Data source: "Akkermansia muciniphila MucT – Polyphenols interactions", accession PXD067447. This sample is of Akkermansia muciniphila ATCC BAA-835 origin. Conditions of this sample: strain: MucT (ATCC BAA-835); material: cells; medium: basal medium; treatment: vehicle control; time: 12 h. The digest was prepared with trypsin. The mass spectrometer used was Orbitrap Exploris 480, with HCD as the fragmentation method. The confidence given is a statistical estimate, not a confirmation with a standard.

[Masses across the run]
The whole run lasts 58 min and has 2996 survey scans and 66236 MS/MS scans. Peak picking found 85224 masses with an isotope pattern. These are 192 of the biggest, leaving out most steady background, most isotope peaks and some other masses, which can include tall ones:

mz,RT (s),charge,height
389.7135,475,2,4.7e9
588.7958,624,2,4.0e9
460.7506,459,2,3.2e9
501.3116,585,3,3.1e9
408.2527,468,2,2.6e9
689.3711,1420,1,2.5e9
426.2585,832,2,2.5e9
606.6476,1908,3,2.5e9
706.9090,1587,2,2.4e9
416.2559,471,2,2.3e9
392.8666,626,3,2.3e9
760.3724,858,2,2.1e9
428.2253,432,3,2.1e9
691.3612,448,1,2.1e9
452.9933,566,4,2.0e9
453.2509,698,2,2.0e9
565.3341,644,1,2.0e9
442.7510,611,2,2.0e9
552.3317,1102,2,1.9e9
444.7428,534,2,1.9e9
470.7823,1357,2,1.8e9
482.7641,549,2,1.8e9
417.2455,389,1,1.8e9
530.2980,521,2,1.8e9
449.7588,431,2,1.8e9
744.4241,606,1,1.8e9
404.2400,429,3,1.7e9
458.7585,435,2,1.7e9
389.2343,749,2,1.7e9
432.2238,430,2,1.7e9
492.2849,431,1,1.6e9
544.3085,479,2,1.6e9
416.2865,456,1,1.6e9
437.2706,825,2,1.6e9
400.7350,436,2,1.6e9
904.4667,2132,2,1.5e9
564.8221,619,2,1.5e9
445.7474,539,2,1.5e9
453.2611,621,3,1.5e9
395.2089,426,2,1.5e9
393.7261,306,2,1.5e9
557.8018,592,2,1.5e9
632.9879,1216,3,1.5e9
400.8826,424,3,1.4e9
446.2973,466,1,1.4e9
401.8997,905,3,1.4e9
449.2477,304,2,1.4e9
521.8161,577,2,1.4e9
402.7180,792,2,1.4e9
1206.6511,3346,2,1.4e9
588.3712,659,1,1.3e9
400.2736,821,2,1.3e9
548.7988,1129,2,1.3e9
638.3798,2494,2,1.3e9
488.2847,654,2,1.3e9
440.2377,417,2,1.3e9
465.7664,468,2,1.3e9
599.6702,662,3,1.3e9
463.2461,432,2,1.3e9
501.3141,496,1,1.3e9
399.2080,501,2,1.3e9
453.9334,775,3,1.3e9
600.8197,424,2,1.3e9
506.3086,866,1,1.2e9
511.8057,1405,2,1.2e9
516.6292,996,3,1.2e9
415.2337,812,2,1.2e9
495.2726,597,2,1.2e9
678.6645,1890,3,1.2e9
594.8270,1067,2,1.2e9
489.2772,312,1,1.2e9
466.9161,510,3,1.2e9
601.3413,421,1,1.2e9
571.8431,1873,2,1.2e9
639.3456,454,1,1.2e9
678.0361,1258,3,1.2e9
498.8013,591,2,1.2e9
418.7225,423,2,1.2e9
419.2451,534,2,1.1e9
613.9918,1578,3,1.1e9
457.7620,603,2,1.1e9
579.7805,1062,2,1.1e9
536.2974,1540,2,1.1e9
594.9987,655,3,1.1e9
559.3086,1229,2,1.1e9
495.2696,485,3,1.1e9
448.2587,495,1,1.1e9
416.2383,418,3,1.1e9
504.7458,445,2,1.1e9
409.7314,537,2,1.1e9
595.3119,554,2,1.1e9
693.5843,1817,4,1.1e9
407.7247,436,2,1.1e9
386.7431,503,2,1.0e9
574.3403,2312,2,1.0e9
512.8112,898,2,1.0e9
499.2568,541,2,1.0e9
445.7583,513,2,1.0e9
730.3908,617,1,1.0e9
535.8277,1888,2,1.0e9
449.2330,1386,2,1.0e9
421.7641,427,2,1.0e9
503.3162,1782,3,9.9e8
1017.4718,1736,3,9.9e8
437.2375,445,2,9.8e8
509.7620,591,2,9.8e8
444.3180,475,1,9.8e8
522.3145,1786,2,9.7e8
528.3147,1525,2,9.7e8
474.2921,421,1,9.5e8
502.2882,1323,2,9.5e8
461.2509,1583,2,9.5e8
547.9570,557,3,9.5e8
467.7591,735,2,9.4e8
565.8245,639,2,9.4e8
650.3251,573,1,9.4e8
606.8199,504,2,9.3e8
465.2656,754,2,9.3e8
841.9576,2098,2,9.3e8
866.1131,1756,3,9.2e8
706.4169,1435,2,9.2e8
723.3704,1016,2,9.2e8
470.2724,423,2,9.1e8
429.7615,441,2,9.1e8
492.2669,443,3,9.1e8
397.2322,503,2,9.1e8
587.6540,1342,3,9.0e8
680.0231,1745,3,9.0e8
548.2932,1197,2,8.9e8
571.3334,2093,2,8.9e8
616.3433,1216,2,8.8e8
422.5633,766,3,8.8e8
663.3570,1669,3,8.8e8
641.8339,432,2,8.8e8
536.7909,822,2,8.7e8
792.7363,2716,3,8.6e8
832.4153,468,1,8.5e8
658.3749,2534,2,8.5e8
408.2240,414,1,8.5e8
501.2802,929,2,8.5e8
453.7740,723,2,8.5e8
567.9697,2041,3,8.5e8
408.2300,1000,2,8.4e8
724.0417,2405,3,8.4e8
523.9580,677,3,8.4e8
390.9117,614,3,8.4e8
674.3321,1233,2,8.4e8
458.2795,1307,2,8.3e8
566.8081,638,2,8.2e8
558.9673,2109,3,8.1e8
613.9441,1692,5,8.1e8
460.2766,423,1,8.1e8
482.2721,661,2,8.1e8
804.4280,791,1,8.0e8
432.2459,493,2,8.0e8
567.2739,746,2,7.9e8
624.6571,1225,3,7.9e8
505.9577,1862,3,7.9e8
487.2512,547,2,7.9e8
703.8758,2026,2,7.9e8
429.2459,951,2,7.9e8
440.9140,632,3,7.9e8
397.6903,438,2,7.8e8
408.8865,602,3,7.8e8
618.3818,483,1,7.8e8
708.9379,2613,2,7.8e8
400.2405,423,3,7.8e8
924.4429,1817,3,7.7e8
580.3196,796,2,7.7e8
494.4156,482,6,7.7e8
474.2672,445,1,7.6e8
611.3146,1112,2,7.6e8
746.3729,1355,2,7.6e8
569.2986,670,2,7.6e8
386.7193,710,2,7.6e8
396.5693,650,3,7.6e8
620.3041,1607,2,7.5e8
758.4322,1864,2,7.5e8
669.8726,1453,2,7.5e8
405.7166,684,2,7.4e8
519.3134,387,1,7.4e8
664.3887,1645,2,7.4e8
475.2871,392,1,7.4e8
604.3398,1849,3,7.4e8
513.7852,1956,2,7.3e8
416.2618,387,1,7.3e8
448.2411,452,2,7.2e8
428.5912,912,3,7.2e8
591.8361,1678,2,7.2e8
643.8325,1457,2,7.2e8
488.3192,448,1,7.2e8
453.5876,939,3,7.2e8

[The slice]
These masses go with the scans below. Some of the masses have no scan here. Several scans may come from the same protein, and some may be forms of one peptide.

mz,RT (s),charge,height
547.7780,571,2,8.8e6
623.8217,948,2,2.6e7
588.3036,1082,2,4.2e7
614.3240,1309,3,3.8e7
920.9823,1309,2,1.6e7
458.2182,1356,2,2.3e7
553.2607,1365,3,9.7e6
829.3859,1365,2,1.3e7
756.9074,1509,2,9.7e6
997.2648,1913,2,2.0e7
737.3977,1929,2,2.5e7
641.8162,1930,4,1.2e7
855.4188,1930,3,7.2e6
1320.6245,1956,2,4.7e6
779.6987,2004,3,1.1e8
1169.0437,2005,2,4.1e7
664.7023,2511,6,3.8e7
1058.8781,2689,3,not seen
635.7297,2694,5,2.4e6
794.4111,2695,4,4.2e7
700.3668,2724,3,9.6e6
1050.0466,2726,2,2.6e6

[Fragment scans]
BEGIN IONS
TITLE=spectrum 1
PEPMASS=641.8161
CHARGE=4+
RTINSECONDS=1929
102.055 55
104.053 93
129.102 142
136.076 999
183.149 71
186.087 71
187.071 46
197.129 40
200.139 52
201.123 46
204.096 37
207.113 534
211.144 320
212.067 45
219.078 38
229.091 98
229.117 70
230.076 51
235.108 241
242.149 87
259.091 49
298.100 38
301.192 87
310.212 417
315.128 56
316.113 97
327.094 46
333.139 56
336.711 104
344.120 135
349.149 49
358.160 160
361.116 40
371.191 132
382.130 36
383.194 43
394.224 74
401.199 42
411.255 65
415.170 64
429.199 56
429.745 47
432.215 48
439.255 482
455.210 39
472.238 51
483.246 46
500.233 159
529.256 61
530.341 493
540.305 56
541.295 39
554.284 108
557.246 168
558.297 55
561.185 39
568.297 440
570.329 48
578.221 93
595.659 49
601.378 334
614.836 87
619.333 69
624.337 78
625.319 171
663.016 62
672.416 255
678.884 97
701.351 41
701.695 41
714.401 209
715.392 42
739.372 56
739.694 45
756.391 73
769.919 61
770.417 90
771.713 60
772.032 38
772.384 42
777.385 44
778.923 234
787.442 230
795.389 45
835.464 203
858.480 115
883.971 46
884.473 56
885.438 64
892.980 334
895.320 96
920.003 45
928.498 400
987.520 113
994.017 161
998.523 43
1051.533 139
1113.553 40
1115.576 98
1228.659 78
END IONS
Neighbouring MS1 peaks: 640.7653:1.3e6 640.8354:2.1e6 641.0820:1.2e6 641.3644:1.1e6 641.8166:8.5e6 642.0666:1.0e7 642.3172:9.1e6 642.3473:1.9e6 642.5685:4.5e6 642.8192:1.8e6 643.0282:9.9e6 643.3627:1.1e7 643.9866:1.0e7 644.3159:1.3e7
Matched peaks:
y5 530.341
y6 +A 601.378
y6(2+) 301.192
y7 +A 672.416
y7(2+) 336.711
y8 +D 787.442
y8(2+) 394.224
y9 +A 858.480
y9(2+) 429.745
y10 +E 987.520
y11 +Q 1115.576
y11(2+) 558.297
y12 +L 1228.659
y12(2+) 614.836
y13(2+) +K 678.884
y14(2+) +A 714.401
y15(2+) +E 778.923
y16(2+) +L 835.464
y17(2+) +D 892.980
y17(3+) 595.659
y18(2+) +A 928.498
y18(3+) 619.333
y19(2+) +M 994.017
y19(3+) 663.016
y20(2+) +D 1051.533
y20(3+) 701.351
y21(3+) +N 739.372
y22(3+) +N 777.385
b2 +YA 235.108
b3 +N 349.149
b5 +ND 578.221
b8 +MAD 895.320
y1-18 129.102
y8-17 770.417
y15-18(2+) 769.919
y17-18(2+) 883.971
y17-17(2+) 884.473
a2 207.113
AN internal 186.087
AD internal 187.071
AK internal 200.139
DL-28 internal 201.123
NN internal 229.091
DL internal 229.117
ND internal 230.076
LQ internal 242.149
DAAG internal 315.128
EAD internal 316.113
NND internal 344.120
DLE internal 358.160
NDM internal 361.116
LQE internal 371.191
ADLE internal 429.199
E immonium 102.055
M immonium 104.053
Y immonium 136.076
Peptide: YANNDMADLEAKLQEADAAGARVK
Estimated confidence: 0.99
From: 2-amino-3-ketobutyrate coenzyme A ligase (kbl, B2ULD3)

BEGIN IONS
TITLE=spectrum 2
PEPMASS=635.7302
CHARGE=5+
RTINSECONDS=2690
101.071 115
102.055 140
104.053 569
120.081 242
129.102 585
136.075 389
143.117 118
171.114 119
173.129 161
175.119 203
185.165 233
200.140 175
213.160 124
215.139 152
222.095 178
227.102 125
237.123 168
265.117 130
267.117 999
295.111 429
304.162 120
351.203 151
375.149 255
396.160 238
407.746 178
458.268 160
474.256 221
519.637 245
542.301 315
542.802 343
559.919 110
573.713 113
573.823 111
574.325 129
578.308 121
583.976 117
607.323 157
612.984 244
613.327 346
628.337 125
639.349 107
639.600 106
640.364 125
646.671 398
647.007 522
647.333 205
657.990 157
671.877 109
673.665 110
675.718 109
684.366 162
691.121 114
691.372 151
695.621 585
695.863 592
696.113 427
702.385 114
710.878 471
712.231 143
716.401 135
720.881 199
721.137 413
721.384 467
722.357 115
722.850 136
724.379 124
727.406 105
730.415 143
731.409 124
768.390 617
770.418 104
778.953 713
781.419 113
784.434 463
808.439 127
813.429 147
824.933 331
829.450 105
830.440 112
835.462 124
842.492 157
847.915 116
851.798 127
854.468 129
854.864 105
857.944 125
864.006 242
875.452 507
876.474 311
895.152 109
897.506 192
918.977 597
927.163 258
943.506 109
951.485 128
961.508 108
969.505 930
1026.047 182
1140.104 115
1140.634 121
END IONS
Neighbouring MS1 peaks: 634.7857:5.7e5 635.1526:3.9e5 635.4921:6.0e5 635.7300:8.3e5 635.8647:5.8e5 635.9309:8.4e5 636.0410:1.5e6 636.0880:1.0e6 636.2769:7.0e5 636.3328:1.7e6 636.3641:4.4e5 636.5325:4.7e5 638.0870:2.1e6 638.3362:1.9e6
Matched peaks:
y1 +R 175.119
y2 +E 304.162
y12(2+) 710.878
y12(3+) 474.256
y13(2+) +D 768.390
y14(2+) +L 824.933
y15(2+) +T 875.452
y15(3+) 583.976
y16(2+) +S 918.977
y16(3+) 612.984
y17(2+) +T 969.505
y17(3+) 646.671
y18(2+) +L 1026.047
y18(3+) 684.366
y22(3+) 851.798
y24(3+) +PE 927.163
b2 +MY 295.111
b3 +T 396.160
y7-18 876.474
a2 267.117
E immonium 102.055
M immonium 104.053
F immonium 120.081
Y immonium 136.075
y17(3+) iso1 647.007
Peptide: MYTPEFKNILTSTLDGLRAEGLYKEER
Estimated confidence: 0.90
From: 2-amino-3-ketobutyrate coenzyme A ligase (kbl, B2ULD3)

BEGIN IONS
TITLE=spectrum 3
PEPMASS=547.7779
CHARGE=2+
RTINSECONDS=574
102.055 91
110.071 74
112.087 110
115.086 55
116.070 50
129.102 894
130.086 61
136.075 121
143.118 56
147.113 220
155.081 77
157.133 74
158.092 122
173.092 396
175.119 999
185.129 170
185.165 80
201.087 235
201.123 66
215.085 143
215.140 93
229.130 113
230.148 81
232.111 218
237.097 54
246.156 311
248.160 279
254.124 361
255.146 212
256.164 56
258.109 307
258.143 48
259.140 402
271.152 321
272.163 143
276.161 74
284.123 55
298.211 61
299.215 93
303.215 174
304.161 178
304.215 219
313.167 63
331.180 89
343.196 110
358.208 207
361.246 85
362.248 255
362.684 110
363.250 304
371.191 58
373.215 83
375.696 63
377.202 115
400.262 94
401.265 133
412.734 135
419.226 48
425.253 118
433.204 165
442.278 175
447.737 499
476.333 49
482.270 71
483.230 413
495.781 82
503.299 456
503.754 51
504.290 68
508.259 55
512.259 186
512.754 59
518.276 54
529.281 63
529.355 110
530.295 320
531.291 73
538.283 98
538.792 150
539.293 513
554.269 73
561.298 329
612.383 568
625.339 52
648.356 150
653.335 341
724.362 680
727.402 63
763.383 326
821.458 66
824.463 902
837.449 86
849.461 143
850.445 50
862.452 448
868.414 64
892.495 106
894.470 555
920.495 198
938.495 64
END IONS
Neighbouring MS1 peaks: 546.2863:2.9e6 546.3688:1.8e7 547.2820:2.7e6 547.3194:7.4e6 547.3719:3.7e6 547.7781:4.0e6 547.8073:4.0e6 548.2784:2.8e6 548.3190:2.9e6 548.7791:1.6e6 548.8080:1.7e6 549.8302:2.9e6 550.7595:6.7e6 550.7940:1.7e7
Matched peaks:
y1 +R 175.119
y2 +E 304.161
y3 +E 433.204
y4 +K 561.298
y5 +Y 724.362
y5(2+) 362.684
y6 +L 837.449
y6(2+) 419.226
y7 +G 894.470
y7(2+) 447.737
y8(2+) +E 512.259
b2 +AE 201.087
b3 +G 258.109
b4 +L 371.191
y1-17 158.092
a2 173.092
a4 343.196
E immonium 102.055
R-17 immonium 112.087
Y immonium 136.075
Peptide: AEGLYKEER
Estimated confidence: 0.99
From: 2-amino-3-ketobutyrate coenzyme A ligase (kbl, B2ULD3)
Looks chimeric with: NRPDAVPVAR [z=2] - y2 246.156, b2 271.152, y4 442.278, b4 483.230, b5 554.269, y6 612.383, b6 653.335, y8 824.463, b8 849.461, b9 920.495

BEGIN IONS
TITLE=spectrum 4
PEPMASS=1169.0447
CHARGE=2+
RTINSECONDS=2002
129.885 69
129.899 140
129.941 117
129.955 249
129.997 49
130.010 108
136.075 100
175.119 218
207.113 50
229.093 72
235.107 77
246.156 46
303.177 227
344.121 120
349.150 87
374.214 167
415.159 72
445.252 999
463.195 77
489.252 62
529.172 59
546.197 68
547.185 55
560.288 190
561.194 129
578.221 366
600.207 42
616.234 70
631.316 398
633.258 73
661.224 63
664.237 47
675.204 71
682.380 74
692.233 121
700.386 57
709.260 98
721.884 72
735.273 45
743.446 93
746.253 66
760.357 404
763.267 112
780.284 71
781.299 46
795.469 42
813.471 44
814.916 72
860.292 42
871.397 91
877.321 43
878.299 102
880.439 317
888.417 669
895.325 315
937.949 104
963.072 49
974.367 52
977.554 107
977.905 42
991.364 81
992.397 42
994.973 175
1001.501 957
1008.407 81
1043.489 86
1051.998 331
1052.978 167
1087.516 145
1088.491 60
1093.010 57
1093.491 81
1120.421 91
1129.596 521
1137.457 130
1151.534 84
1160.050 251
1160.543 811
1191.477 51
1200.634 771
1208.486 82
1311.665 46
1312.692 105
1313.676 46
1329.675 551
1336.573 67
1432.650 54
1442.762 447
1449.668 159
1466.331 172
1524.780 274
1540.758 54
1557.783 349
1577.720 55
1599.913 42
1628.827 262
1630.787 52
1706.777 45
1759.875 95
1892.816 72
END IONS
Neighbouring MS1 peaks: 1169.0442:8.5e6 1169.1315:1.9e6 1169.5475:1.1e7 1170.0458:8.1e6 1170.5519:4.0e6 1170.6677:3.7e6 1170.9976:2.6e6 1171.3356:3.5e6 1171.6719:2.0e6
Relative to scan 1, the neutral mass is about 227.16 Da lighter. Recurring here: scan 1's b2, b3, b5 and b8. Moved by the same mass: that scan's y5 to 303.177 (y3 here), y6 to 374.214 (y4 here), y7 to 445.252 (y5 here), y9 to 631.316 (y7 here), y10 to 760.357 (y8 here).
Matched peaks:
y1 +R 175.119
y2 +A 246.156
y3 +G 303.177
y4 +A 374.214
y5 +A 445.252
y7 +AD 631.316
y8 +E 760.357
y9 +Q 888.417
y10 +L 1001.501
y11 +K 1129.596
y12 +A 1200.634
y13 +E 1329.675
y14 +L 1442.762
y14(2+) 721.884
y15 +D 1557.783
y16 +A 1628.827
y16(2+) 814.916
y17 +M 1759.875
y17(2+) 880.439
y18(2+) +D 937.949
y19(2+) +N 994.973
y20(2+) +N 1051.998
y21(2+) +A 1087.516
b2 +YA 235.107
b3 +N 349.150
b4 +N 463.195
b5 +D 578.221
b6 +M 709.260
b8 +AD 895.325
b9 +L 1008.407
b10 +E 1137.457
b11 +A 1208.486
b12 +K 1336.573
b13 +L 1449.668
b14 +Q 1577.720
b15 +E 1706.777
b17 +AD 1892.816
y9-17 871.397
y13-18 1311.665
y15-17 1540.758
y20-17(2+) 1043.489
b5-17 561.194
b6-17 692.233
b7-17 763.267
b8-18 877.321
b8-17 878.299
b10-17 1120.421
b13-17 1432.650
a2 207.113
NN internal 229.093
NND internal 344.121
ANND internal 415.159
Y immonium 136.075
Peptide: YANNDMADLEAKLQEADAAGAR
Estimated confidence: 0.99
From: 2-amino-3-ketobutyrate coenzyme A ligase (kbl, B2ULD3)
Looks chimeric with: VGSILTELPDSFTPHPTLEKR [z=2] - b7 700.386, b8 813.471, y8 977.554, y11 1312.692, y13 1524.780

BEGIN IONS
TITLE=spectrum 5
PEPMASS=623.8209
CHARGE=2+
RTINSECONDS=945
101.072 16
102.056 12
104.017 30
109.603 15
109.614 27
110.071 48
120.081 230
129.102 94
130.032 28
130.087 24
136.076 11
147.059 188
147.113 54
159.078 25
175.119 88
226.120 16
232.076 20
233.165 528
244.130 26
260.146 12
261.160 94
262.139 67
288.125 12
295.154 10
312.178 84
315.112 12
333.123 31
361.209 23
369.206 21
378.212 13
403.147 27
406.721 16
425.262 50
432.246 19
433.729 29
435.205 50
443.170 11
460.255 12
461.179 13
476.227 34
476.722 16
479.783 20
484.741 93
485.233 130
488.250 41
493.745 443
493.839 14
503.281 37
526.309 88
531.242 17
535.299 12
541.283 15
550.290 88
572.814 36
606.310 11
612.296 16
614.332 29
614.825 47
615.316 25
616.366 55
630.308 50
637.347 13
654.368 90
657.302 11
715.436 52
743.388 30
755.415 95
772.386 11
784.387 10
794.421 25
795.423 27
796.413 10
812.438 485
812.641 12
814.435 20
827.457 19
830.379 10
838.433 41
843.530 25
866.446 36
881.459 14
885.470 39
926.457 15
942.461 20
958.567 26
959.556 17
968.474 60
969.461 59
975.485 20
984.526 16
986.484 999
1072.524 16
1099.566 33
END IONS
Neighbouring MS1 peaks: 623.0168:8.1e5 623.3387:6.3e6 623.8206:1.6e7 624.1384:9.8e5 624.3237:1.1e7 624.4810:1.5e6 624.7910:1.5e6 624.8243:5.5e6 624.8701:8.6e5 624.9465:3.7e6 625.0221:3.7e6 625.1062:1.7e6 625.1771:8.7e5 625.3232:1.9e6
Matched peaks:
y1 +R 175.119
y2 +H 312.178
y3 +L 425.262
y4 +T 526.309
y5 +Q 654.368
y6 +T 755.415
y6(2+) 378.212
y7 +G 812.438
y7(2+) 406.721
y8 +C(pam) 986.484
y8(2+) 493.745
y9 +I 1099.566
y9(2+) 550.290
b2 +FI 261.160
b3 +C(pam) 435.205
b9 1072.524
y2-17 295.154
y5-17 637.347
y6-18(2+) 369.206
y7-18 794.421
y8-18 968.474
y8-17 969.461
y8-18(2+) 484.741
y8-17(2+) 485.233
y9-18(2+) 541.283
a2 233.165
GT internal 159.078
C(pam)G internal 232.076
C(pam)GT-18 internal 315.112
C(pam)GT internal 333.123
C(pam)GTQ internal 461.179
Q immonium 101.072
H immonium 110.071
F immonium 120.081
Peptide: FIC(pam)GTQTLHR
Estimated confidence: 0.90
From: 2-amino-3-ketobutyrate coenzyme A ligase (kbl, B2ULD3)

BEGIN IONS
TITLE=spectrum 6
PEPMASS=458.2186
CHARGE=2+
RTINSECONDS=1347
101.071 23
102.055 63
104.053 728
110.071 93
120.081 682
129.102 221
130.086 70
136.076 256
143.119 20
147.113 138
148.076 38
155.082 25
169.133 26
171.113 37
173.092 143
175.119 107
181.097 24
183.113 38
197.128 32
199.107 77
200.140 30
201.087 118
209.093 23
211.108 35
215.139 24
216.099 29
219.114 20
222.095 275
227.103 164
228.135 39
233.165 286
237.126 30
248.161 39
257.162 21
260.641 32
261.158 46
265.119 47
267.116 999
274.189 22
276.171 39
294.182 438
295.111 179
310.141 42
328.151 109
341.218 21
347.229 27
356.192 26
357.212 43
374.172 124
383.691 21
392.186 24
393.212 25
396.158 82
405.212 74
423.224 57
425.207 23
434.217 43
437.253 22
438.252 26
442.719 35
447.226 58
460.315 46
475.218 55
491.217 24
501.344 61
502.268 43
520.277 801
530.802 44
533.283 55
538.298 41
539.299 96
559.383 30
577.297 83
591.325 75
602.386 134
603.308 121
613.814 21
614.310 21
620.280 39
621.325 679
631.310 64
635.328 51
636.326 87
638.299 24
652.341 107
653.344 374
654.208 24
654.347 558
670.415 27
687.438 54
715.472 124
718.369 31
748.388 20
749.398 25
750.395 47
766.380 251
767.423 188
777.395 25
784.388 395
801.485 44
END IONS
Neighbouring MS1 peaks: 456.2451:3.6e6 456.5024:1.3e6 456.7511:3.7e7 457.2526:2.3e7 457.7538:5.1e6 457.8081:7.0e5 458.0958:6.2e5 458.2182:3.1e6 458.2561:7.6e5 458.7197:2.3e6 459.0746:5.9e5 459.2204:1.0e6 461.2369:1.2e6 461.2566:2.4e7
Matched peaks:
y1 +K 147.113
y2 +F 294.182
y3 +E 423.224
y4 +P 520.277
y4(2+) 260.641
y5 +T 621.325
y6 +Y 784.388
b2 +MY 295.111
b3 +T 396.158
y1-18 129.102
y1-17 130.086
y2-18 276.171
y3-18 405.212
y4-18 502.268
y5-18 603.308
y6-18 766.380
y6-18(2+) 383.691
a2 267.116
TP-28 internal 171.113
TP-18 internal 181.097
TP internal 199.107
PE-18 internal 209.093
PE internal 227.103
YT-28 internal 237.126
YT internal 265.119
TPE-18 internal 310.141
TPE internal 328.151
PEF internal 374.172
TPEF internal 475.218
YTPE internal 491.217
E immonium 102.055
M immonium 104.053
F immonium 120.081
Y immonium 136.076
Peptide: MYTPEFK
Estimated confidence: 0.99
From: 2-amino-3-ketobutyrate coenzyme A ligase (kbl, B2ULD3)

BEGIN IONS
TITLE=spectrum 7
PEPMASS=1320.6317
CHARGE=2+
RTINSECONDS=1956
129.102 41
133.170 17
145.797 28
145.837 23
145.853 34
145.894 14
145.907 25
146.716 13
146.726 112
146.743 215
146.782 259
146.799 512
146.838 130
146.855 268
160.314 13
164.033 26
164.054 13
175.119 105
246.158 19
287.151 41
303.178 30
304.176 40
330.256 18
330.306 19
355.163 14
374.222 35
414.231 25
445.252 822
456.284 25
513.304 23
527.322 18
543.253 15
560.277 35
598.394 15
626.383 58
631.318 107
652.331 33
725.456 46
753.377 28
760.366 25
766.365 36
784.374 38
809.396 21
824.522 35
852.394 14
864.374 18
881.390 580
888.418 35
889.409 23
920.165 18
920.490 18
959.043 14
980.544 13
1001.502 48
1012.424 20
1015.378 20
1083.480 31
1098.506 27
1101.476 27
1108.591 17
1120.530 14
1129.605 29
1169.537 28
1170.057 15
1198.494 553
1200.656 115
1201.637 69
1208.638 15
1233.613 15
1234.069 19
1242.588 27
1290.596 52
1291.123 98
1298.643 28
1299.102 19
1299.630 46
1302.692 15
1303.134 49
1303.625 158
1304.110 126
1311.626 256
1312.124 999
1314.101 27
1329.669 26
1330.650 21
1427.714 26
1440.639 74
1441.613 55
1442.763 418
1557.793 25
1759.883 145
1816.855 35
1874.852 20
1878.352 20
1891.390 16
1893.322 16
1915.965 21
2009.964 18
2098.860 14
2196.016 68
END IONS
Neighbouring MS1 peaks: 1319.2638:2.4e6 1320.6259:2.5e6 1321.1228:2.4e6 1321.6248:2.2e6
Against scan 4, this peptide measures about 303.17 Da heavier. Recurring here: that scan's y9, y10, y11, y12, y13, y14, y15 and y17. Moved by the same mass: scan 4's b3 to 652.331 (b5 here), b4 to 766.365 (b6 here), b5 to 881.390 (b7 here), b6 to 1012.424 (b8 here), b8 to 1198.494 (b10 here).
Matched peaks:
y1 +R 175.119
y2 +A 246.158
y3 +G 303.178
y4 +A 374.222
y5 +A 445.252
y6 +D 560.277
y7 +A 631.318
y8 +E 760.366
y9 +Q 888.418
y10 +L 1001.502
y11 +K 1129.605
y12 +A 1200.656
y13 +E 1329.669
y14 +L 1442.763
y15 +D 1557.793
y17 +MA 1759.883
b2 +FR 304.176
b5 +YAN 652.331
b6 +N 766.365
b7 +D 881.390
b8 +M 1012.424
b9 +A 1083.480
b10 +D 1198.494
b12 +LE 1440.639
b17 2009.964
b19 +AD 2196.016
b19(2+) 1098.506
b21(2+) +AA 1169.537
y6-17 543.253
b2-17 287.151
b7-17 864.374
p-18(2+) 1311.626
p-17(2+) 1312.124
Peptide: FRYANNDMADLEAKLQEADAAGAR
Estimated confidence: 0.99
From: 2-amino-3-ketobutyrate coenzyme A ligase (kbl, B2ULD3)

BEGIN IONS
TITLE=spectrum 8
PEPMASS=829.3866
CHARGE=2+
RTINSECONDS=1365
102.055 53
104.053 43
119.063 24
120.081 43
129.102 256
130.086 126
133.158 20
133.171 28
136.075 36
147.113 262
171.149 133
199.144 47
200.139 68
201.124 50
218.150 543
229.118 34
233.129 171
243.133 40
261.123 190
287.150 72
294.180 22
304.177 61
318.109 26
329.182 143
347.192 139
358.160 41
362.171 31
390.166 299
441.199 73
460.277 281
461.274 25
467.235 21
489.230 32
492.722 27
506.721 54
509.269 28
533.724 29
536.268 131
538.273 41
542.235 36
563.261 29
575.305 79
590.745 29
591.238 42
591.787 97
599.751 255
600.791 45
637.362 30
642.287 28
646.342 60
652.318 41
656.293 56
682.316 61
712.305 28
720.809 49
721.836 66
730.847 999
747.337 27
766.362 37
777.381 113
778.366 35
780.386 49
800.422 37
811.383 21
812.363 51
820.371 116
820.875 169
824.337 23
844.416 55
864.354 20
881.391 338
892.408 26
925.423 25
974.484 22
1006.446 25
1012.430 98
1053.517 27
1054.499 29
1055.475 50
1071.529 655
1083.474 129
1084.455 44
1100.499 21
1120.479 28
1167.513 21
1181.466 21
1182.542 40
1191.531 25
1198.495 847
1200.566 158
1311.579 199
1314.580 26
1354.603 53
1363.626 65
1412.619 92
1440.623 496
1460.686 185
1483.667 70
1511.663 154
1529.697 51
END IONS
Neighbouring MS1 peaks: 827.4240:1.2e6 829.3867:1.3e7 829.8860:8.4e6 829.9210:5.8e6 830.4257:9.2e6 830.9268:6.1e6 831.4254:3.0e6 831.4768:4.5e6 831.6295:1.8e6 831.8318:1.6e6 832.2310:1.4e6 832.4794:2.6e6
Against scan 7, the neutral mass is about 982.49 Da lighter. Shared peaks include that scan's b2, b5, b6, b7, b8, b9, b10 and b12. Shifted by that mass: that scan's y11 to 147.113 (y1 here), y14 to 460.277 (y4 here), y15 to 575.305 (y5 here), y17 to 777.381 (y7 here).
Matched peaks:
y1 +K 147.113
y2 +A 218.150
y3 +E 347.192
y4 +L 460.277
y5 +D 575.305
y6 +A 646.342
y7 +M 777.381
y8 +D 892.408
y9 +N 1006.446
y11 +AN 1191.531
y12 +Y 1354.603
b2 +FR 304.177
b3 +Y 467.235
b4 +A 538.273
b5 +N 652.318
b6 +N 766.362
b7 +D 881.391
b7(2+) 441.199
b8 +M 1012.430
b8(2+) 506.721
b9 +A 1083.474
b9(2+) 542.235
b10 +D 1198.495
b10(2+) 599.751
b11 +L 1311.579
b11(2+) 656.293
b12 +E 1440.623
b12(2+) 720.809
b13 +A 1511.663
y1-18 129.102
y1-17 130.086
y2-18 200.139
y2-17 201.124
y3-18 329.182
b2-17 287.150
b9-17(2+) 533.724
b10-17 1181.466
b10-18(2+) 590.745
b10-17(2+) 591.238
b12-17(2+) 712.305
a9 1055.475
a12 1412.619
a13 1483.667
p-17(2+) 820.875
DL internal 229.118
LE internal 243.133
DMA internal 318.109
DLE internal 358.160
E immonium 102.055
M immonium 104.053
F immonium 120.081
Y immonium 136.075
Peptide: FRYANNDMADLEAK
Estimated confidence: 0.99
From: 2-amino-3-ketobutyrate coenzyme A ligase (kbl, B2ULD3)

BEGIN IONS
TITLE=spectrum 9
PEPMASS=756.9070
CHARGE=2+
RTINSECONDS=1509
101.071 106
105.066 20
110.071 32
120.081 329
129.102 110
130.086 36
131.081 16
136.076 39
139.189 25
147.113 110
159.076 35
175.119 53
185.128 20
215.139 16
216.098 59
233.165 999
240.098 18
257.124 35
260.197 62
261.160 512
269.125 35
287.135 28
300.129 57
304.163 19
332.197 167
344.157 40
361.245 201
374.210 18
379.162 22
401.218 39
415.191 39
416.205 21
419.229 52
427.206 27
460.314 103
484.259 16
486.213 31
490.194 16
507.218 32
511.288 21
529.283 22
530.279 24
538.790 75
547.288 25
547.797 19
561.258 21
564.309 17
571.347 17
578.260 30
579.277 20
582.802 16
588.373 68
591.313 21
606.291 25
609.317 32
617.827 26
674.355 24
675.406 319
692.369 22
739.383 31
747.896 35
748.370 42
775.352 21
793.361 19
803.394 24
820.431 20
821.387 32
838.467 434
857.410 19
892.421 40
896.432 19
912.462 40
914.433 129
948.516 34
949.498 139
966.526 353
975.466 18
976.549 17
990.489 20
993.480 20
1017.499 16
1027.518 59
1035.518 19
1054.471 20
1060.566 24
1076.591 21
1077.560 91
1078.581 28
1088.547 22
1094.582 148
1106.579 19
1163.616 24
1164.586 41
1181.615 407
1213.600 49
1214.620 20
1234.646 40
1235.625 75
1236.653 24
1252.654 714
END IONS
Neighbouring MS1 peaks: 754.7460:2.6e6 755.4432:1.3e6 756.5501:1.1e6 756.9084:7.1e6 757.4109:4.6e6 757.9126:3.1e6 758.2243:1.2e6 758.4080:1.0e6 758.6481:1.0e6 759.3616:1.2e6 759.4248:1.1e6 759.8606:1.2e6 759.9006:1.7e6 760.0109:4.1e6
Matched peaks:
y1 +K 147.113
y2 +L 260.197
y3 +T 361.245
y4 +V 460.314
y5 +Q 588.373
y6 +S 675.406
y7 +Y 838.467
y8 +Q 966.526
y9 +Q 1094.582
y9(2+) 547.797
y10 +S 1181.615
y10(2+) 591.313
y11 +A 1252.654
b2 +FI 261.160
b3 +A 332.197
b4 +S 419.229
b5 +Q 547.288
y1-18 129.102
y1-17 130.086
y5-17 571.347
y8-18 948.516
y8-17 949.498
y9-17 1077.560
y9-18(2+) 538.790
y10-18 1163.616
y10-17 1164.586
y10-17(2+) 582.802
y11-18 1234.646
y11-18(2+) 617.827
b4-18 401.218
b7-17 821.387
a2 233.165
p-18(2+) 747.896
AS-28 internal 131.081
AS internal 159.076
IA internal 185.128
TL internal 215.139
SQ internal 216.098
QQ internal 257.124
ASQ-18 internal 269.125
ASQ internal 287.135
SQQ internal 344.157
QYS internal 379.162
ASQQ internal 415.191
SQQY internal 507.218
Q immonium 101.071
F immonium 120.081
Y immonium 136.076
Peptide: FIASQQYSQVTLK
Estimated confidence: 0.99
From: 2-amino-3-ketobutyrate coenzyme A ligase (kbl, B2ULD3)

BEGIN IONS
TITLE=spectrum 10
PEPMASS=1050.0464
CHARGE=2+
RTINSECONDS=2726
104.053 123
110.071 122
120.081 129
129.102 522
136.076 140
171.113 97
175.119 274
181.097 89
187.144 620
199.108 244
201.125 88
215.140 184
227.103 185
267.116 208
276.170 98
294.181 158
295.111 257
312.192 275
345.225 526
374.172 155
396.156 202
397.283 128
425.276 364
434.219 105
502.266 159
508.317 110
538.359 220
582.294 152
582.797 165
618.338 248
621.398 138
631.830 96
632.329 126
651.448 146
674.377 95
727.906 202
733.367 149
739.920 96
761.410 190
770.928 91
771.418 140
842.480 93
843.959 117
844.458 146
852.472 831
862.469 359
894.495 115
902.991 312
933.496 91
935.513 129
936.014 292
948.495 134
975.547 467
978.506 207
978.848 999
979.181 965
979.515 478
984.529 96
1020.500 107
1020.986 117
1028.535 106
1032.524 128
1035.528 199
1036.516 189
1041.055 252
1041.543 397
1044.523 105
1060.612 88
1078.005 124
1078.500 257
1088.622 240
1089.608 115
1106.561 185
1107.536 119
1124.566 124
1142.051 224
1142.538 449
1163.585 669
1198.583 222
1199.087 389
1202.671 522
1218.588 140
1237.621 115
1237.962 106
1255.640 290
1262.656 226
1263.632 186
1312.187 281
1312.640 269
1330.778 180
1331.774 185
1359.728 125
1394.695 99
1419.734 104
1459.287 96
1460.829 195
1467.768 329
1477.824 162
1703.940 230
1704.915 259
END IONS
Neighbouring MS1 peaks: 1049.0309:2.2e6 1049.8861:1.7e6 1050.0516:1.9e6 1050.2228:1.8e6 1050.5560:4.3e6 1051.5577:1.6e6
Relative to scan 2, this peptide measures about 1075.54 Da lighter. Shared peaks include that scan's b2, b3 and y1.
Matched peaks:
y1 +R 175.119
y3 +GL 345.225
y6 +TLD 674.377
y7 +S 761.410
y8 +T 862.469
y9 +L 975.547
y10 +I 1088.622
y11 +N 1202.671
y12 +K 1330.778
y13 +F 1477.824
y15 +PE 1703.940
y15(2+) 852.472
y16(2+) +T 902.991
y17(2+) +Y 984.529
b2 +MY 295.111
b3 +T 396.156
b9 1124.566
b10 +L 1237.621
y8-18 844.458
y13-17 1460.829
y15-17(2+) 843.959
y16-17(2+) 894.495
b9-17 1107.536
a2 267.116
p-18(2+) 1041.055
p-17(2+) 1041.543
PEF internal 374.172
PEFK internal 502.266
M immonium 104.053
F immonium 120.081
Y immonium 136.076
y12 iso1 1331.774
Peptide: MYTPEFKNILTSTLDGLR
Estimated confidence: 0.99
From: 2-amino-3-ketobutyrate coenzyme A ligase (kbl, B2ULD3)
Looks chimeric with: TIPTLLIIKDGEIMDTMVGASSKDAIMQR [z=3] - b2 215.140, b3 312.192, y3 434.219, y5 618.338, y6 733.367, y8 948.495, y9 1035.528, y10 1106.561, y11 1163.585, y12 1262.656

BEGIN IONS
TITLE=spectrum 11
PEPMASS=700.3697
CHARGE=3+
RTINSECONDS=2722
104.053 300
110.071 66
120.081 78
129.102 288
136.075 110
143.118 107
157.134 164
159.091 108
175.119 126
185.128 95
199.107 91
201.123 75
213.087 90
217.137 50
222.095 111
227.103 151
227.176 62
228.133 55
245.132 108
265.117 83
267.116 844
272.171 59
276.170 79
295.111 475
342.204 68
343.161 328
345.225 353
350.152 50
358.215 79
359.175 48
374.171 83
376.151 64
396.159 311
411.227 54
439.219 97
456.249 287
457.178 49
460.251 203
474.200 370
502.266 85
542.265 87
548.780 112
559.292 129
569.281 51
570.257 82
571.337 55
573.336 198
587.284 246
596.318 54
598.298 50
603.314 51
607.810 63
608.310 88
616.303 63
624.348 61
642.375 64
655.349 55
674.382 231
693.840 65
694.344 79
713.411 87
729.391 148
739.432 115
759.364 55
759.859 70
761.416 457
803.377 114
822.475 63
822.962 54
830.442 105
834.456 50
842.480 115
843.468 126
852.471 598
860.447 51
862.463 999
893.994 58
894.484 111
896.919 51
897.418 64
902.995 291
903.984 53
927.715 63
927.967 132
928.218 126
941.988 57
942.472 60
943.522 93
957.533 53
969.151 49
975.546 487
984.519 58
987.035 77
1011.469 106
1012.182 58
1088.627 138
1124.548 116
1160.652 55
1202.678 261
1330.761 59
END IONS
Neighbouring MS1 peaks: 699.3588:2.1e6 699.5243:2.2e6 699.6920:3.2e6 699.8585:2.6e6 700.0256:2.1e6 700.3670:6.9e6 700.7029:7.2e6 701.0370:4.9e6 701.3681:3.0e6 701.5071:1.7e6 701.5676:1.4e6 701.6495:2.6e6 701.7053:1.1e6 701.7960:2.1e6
Same neutral mass as scan 10, at another charge and at about the same time. The peaks in common include scan 10's y8, y9, y10, y11, y12, y15(2+), y16(2+) and y17(2+).
Matched peaks:
y1 +R 175.119
y3 +GL 345.225
y4 +D 460.251
y5 +L 573.336
y6 +T 674.382
y7 +S 761.416
y8 +T 862.463
y9 +L 975.546
y10 +I 1088.627
y11 +N 1202.678
y12 +K 1330.761
y15(2+) +PEF 852.471
y16(2+) +T 902.995
y17(2+) +Y 984.519
b2 +MY 295.111
b3 +T 396.159
b7 897.418
b8 +N 1011.469
b9 +I 1124.548
y9-18 957.533
y15-18(2+) 843.468
y16-18(2+) 893.994
y16-17(2+) 894.484
a2 267.116
TP internal 199.107
PE internal 227.103
IL internal 227.176
NI internal 228.133
YT internal 265.117
FK internal 276.170
PEF internal 374.171
PEFK internal 502.266
PEFKNI internal 729.391
M immonium 104.053
F immonium 120.081
Y immonium 136.075
Peptide: MYTPEFKNILTSTLDGLR
Estimated confidence: 0.99
From: 2-amino-3-ketobutyrate coenzyme A ligase (kbl, B2ULD3)

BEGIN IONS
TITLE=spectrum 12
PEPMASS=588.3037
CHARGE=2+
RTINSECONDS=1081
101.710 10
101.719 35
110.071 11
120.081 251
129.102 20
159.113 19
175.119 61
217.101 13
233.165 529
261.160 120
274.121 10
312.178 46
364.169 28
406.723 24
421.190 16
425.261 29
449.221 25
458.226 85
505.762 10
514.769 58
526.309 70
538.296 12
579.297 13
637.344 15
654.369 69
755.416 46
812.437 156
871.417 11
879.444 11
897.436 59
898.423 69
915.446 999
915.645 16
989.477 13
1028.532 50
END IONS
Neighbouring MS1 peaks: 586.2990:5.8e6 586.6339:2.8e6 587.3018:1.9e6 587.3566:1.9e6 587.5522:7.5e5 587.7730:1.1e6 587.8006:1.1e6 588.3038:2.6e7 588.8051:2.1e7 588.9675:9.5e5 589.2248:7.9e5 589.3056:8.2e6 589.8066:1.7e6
Compared with scan 5, the neutral mass is about 71.03 Da lighter. Shared peaks include scan 5's y1, y2, y3, y4, y5, y6, y7 and y7(2+). Shifted by that mass, divided by the ion's charge: that scan's b3 to 364.169, y8 to 915.446, y8(2+) to 458.226, y9 to 1028.532, y9(2+) to 514.769.
Matched peaks:
y1 +R 175.119
y2 +H 312.178
y3 +L 425.261
y4 +T 526.309
y5 +Q 654.369
y6 +T 755.416
y7 +G 812.437
y7(2+) 406.723
y8 +C 915.446
y8(2+) 458.226
y9 +I 1028.532
y9(2+) 514.769
b2 +FI 261.160
b3 +C 364.169
b4 +G 421.190
y5-17 637.344
y8-18 897.436
y8-17 898.423
y8-18(2+) 449.221
y9-18(2+) 505.762
a2 233.165
p-18(2+) 579.297
IC internal 217.101
ICG internal 274.121
H immonium 110.071
F immonium 120.081
Peptide: FICGTQTLHR
Estimated confidence: 0.99
From: 2-amino-3-ketobutyrate coenzyme A ligase (kbl, B2ULD3)

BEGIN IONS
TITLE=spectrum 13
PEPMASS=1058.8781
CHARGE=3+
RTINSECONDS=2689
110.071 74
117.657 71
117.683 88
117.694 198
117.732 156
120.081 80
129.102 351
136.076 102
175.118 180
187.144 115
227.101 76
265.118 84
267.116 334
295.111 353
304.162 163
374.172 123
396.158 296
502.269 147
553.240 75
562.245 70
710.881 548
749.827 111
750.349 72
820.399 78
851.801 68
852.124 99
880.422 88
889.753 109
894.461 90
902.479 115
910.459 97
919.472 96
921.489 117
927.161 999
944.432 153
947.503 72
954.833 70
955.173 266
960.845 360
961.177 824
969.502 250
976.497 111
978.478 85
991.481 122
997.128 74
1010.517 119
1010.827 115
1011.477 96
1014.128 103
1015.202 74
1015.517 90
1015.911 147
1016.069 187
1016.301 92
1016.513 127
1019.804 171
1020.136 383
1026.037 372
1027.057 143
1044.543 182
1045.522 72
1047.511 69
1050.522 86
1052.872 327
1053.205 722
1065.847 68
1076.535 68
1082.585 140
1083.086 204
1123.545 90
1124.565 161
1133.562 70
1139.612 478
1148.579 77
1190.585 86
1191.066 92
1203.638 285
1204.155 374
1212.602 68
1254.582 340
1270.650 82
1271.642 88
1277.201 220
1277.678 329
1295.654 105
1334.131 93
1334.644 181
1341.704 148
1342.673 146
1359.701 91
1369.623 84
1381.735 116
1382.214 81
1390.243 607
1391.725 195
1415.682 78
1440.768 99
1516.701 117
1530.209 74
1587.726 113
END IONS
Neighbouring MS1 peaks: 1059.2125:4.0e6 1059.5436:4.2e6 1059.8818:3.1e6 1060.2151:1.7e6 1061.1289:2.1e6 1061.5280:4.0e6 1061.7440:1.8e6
The same neutral mass as scan 2, in a different charge state and at about the same time. Recurring here: that scan's b2, b3, y1, y2, y12(2+), y17(2+), y18(2+) and y24(3+).
Matched peaks:
y1 +R 175.118
y2 +E 304.162
y7 894.461
y12(2+) 710.881
y17(2+) 969.502
y18(2+) +L 1026.037
y19(2+) +I 1082.585
y20(2+) +N 1139.612
y21(2+) +K 1203.638
y22(2+) +F 1277.201
y23(2+) +E 1341.704
y24(2+) +P 1390.243
y24(3+) 927.161
y25(2+) +T 1440.768
y25(3+) 960.845
y26(3+) +Y 1015.202
b2 +MY 295.111
b3 +T 396.158
b8 1011.477
b9 +I 1124.565
y9-18 1076.535
y16-17(2+) 910.459
y24-17(2+) 1381.735
a2 267.116
p-18(3+) 1052.872
p-17(3+) 1053.205
PEF internal 374.172
PEFK internal 502.269
F immonium 120.081
Y immonium 136.076
y25(3+) iso1 961.177
y19(2+) iso1 1083.086
Peptide: MYTPEFKNILTSTLDGLRAEGLYKEER
Estimated confidence: 0.99
From: 2-amino-3-ketobutyrate coenzyme A ligase (kbl, B2ULD3)

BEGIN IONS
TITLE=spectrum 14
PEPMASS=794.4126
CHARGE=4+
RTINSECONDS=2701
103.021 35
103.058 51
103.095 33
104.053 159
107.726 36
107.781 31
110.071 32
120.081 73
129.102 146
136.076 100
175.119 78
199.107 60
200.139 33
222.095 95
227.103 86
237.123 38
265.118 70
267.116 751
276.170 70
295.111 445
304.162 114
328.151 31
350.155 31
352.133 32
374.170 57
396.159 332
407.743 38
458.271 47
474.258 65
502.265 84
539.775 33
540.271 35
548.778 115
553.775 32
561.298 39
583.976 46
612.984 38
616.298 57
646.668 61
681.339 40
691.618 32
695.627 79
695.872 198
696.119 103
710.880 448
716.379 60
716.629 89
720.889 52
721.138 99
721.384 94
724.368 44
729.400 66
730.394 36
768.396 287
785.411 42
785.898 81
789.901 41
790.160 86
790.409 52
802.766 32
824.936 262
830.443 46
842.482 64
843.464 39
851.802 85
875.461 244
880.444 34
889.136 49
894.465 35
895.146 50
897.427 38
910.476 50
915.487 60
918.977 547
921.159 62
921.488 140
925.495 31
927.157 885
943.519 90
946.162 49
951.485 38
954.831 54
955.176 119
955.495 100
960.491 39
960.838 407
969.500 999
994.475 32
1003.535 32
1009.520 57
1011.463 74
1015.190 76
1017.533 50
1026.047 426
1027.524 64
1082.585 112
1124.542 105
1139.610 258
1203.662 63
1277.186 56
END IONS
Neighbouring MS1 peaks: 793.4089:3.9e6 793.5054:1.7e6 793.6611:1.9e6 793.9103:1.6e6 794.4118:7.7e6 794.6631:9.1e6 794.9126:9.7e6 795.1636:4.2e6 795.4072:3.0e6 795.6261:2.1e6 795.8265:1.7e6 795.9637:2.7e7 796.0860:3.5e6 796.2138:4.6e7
The same neutral mass as scan 2, in a different charge state and at about the same time. Shared peaks include scan 2's y15(3+), y16(2+), y16(3+), y17(2+), y17(3+), y18(2+), y22(3+) and y24(3+).
Matched peaks:
y1 +R 175.119
y2 +E 304.162
y4 +KE 561.298
y5 +Y 724.368
y7 +GL 894.465
y12(2+) 710.880
y12(3+) 474.258
y13(2+) +D 768.396
y14(2+) +L 824.936
y15(2+) +T 875.461
y15(3+) 583.976
y16(2+) +S 918.977
y16(3+) 612.984
y17(2+) +T 969.500
y17(3+) 646.668
y18(2+) +L 1026.047
y19(2+) +I 1082.585
y20(2+) +N 1139.610
y21(2+) +K 1203.662
y21(3+) 802.766
y22(2+) +F 1277.186
y22(3+) 851.802
y24(3+) +PE 927.157
y25(3+) +T 960.838
y26(3+) +Y 1015.190
b2 +MY 295.111
b3 +T 396.159
b7 897.427
b8 +N 1011.463
b9 +I 1124.542
y17-18(2+) 960.491
y18-17(2+) 1017.533
b9-18(2+) 553.775
a2 267.116
p-18(4+) 789.901
p-17(4+) 790.160
TP internal 199.107
PE internal 227.103
YT-28 internal 237.123
YT internal 265.118
FK internal 276.170
TPE internal 328.151
PEF internal 374.170
PEFK internal 502.265
M immonium 104.053
F immonium 120.081
Y immonium 136.076
p-17(4+) iso1 790.409
Peptide: MYTPEFKNILTSTLDGLRAEGLYKEER
Estimated confidence: 0.99
From: 2-amino-3-ketobutyrate coenzyme A ligase (kbl, B2ULD3)

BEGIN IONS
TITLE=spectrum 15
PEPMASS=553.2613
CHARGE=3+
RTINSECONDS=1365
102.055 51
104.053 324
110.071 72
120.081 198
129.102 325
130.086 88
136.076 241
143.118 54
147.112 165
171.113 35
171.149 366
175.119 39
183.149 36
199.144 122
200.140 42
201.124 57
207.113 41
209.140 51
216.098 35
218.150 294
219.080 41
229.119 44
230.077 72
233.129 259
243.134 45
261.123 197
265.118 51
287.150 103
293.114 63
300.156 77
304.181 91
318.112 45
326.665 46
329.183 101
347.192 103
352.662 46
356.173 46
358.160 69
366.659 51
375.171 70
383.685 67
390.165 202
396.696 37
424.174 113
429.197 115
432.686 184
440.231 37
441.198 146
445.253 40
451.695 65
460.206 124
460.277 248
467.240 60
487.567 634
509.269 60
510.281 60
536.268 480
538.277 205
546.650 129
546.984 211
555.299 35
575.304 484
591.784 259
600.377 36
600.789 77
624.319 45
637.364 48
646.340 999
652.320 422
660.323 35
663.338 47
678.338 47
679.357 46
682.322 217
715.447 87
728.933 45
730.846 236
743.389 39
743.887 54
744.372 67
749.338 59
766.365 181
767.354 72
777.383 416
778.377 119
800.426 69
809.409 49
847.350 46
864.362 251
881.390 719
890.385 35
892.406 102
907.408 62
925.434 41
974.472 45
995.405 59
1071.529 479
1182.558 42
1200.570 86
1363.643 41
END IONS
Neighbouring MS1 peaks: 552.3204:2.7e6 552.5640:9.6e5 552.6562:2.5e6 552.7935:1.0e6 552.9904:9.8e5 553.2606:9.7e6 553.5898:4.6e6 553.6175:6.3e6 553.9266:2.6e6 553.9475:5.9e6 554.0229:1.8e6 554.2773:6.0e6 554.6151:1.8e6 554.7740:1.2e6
The same neutral mass as scan 8, in a different charge state and at about the same time. Shared peaks include scan 8's y1, y2, y3, y4, y5, y6, y7 and y8.
Matched peaks:
y1 +K 147.112
y2 +A 218.150
y3 +E 347.192
y4 +L 460.277
y5 +D 575.304
y6 +A 646.340
y7 +M 777.383
y8 +D 892.406
b3 +FRY 467.240
b4 +A 538.277
b5 +N 652.320
b5(2+) 326.665
b6 +N 766.365
b6(2+) 383.685
b7 +D 881.390
b7(2+) 441.198
y1-18 129.102
y1-17 130.086
y2-18 200.140
y2-17 201.124
y3-18 329.183
b2-17 287.150
b6-17 749.338
b6-17(2+) 375.171
b7-17 864.362
b7-17(2+) 432.686
b8-17 995.405
a4 510.281
DL internal 229.119
ND internal 230.077
LE internal 243.134
ADL internal 300.156
DMA internal 318.112
DLE internal 358.160
ADLE internal 429.197
E immonium 102.055
M immonium 104.053
F immonium 120.081
Y immonium 136.076
Peptide: FRYANNDMADLEAK
Estimated confidence: 0.99
From: 2-amino-3-ketobutyrate coenzyme A ligase (kbl, B2ULD3)

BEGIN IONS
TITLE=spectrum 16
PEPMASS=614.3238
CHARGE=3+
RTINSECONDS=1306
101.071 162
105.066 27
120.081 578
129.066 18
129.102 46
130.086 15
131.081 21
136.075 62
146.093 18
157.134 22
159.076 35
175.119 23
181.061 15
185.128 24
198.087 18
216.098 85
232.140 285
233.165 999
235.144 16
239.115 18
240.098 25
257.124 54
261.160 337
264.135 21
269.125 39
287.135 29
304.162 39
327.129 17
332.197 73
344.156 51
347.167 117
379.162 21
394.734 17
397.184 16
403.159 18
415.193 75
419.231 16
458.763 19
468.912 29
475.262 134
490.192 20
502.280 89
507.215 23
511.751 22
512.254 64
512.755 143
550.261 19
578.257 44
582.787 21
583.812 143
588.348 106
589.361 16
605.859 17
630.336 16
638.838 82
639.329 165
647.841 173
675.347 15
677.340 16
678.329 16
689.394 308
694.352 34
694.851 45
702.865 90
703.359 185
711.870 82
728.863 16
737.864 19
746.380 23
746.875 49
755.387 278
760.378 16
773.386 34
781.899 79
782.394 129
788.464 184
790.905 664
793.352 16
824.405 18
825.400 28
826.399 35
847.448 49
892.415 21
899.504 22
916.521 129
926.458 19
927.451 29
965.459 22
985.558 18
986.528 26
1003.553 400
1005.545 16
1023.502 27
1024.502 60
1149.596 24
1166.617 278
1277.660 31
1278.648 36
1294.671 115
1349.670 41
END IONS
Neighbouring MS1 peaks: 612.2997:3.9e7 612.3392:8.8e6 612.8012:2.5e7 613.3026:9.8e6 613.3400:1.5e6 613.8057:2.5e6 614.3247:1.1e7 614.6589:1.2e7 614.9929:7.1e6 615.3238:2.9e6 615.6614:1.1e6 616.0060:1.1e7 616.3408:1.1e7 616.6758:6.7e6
Relative to scan 9, the neutral mass is about 328.15 Da heavier. Shared peaks include scan 9's b2, b3 and b4. Moved by the same mass: that scan's y1 to 475.262 (y4 here), y2 to 588.348 (y5 here), y3 to 689.394 (y6 here), y4 to 788.464 (y7 here), y5 to 916.521 (y8 here).
Matched peaks:
y1 +R 175.119
y2 +G 232.140
y3 +D 347.167
y4 +K 475.262
y5 +L 588.348
y6 +T 689.394
y7 +V 788.464
y7(2+) 394.734
y8 +Q 916.521
y8(2+) 458.763
y9 +S 1003.553
y9(2+) 502.280
y10 +Y 1166.617
y10(2+) 583.812
y11 +Q 1294.671
y11(2+) 647.841
y12(2+) +Q 711.870
y13(2+) +S 755.387
y14(2+) +A 790.905
y15(2+) +I 847.448
b2 +FI 261.160
b3 +A 332.197
b4 +S 419.231
b6 +QQ 675.347
y9-17 986.528
y10-17 1149.596
y11-17 1277.660
y11-18(2+) 638.838
y11-17(2+) 639.329
y12-18(2+) 702.865
y12-17(2+) 703.359
y13-18(2+) 746.380
y13-17(2+) 746.875
y14-18(2+) 781.899
y14-17(2+) 782.394
b12-17 1349.670
a2 233.165
AS-28 internal 131.081
IA-28 internal 157.134
AS internal 159.076
IA internal 185.128
SQ-18 internal 198.087
SQ internal 216.098
QQ internal 257.124
ASQ-18 internal 269.125
ASQ internal 287.135
SQQ internal 344.156
QYS internal 379.162
ASQQ internal 415.193
Q immonium 101.071
F immonium 120.081
Y immonium 136.075
Peptide: FIASQQYSQVTLKDGR
Estimated confidence: 0.99
From: 2-amino-3-ketobutyrate coenzyme A ligase (kbl, B2ULD3)

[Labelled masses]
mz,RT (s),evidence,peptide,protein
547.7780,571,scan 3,AEGLYKEER,kbl
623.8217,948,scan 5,FIC(pam)GTQTLHR,kbl
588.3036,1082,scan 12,FICGTQTLHR,kbl
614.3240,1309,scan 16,FIASQQYSQVTLKDGR,kbl
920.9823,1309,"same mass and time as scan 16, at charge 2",FIASQQYSQVTLKDGR,kbl
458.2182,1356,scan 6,MYTPEFK,kbl
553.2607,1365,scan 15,FRYANNDMADLEAK,kbl
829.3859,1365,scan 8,FRYANNDMADLEAK,kbl
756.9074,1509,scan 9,FIASQQYSQVTLK,kbl
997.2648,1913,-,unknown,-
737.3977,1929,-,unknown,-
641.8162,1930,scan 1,YANNDMADLEAKLQEADAAGARVK,kbl
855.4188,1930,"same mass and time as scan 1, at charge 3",YANNDMADLEAKLQEADAAGARVK,kbl
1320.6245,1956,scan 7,FRYANNDMADLEAKLQEADAAGAR,kbl
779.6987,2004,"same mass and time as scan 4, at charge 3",YANNDMADLEAKLQEADAAGAR,kbl
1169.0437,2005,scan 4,YANNDMADLEAKLQEADAAGAR,kbl
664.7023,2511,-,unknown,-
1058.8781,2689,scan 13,MYTPEFKNILTSTLDGLRAEGLYKEER,kbl
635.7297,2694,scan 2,MYTPEFKNILTSTLDGLRAEGLYKEER,kbl
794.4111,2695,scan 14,MYTPEFKNILTSTLDGLRAEGLYKEER,kbl
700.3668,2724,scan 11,MYTPEFKNILTSTLDGLR,kbl
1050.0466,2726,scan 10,MYTPEFKNILTSTLDGLR,kbl

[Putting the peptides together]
- Scans 1, 2, 3, 4, 5, 6, 7, 8, 9, 10, 11, 12, 13, 14, 15 and 16: 11 peptides of 2-amino-3-ketobutyrate coenzyme A ligase (kbl, B2ULD3). These scans cover residues 1-43, 82-91 and 152-177 of its 399 residues.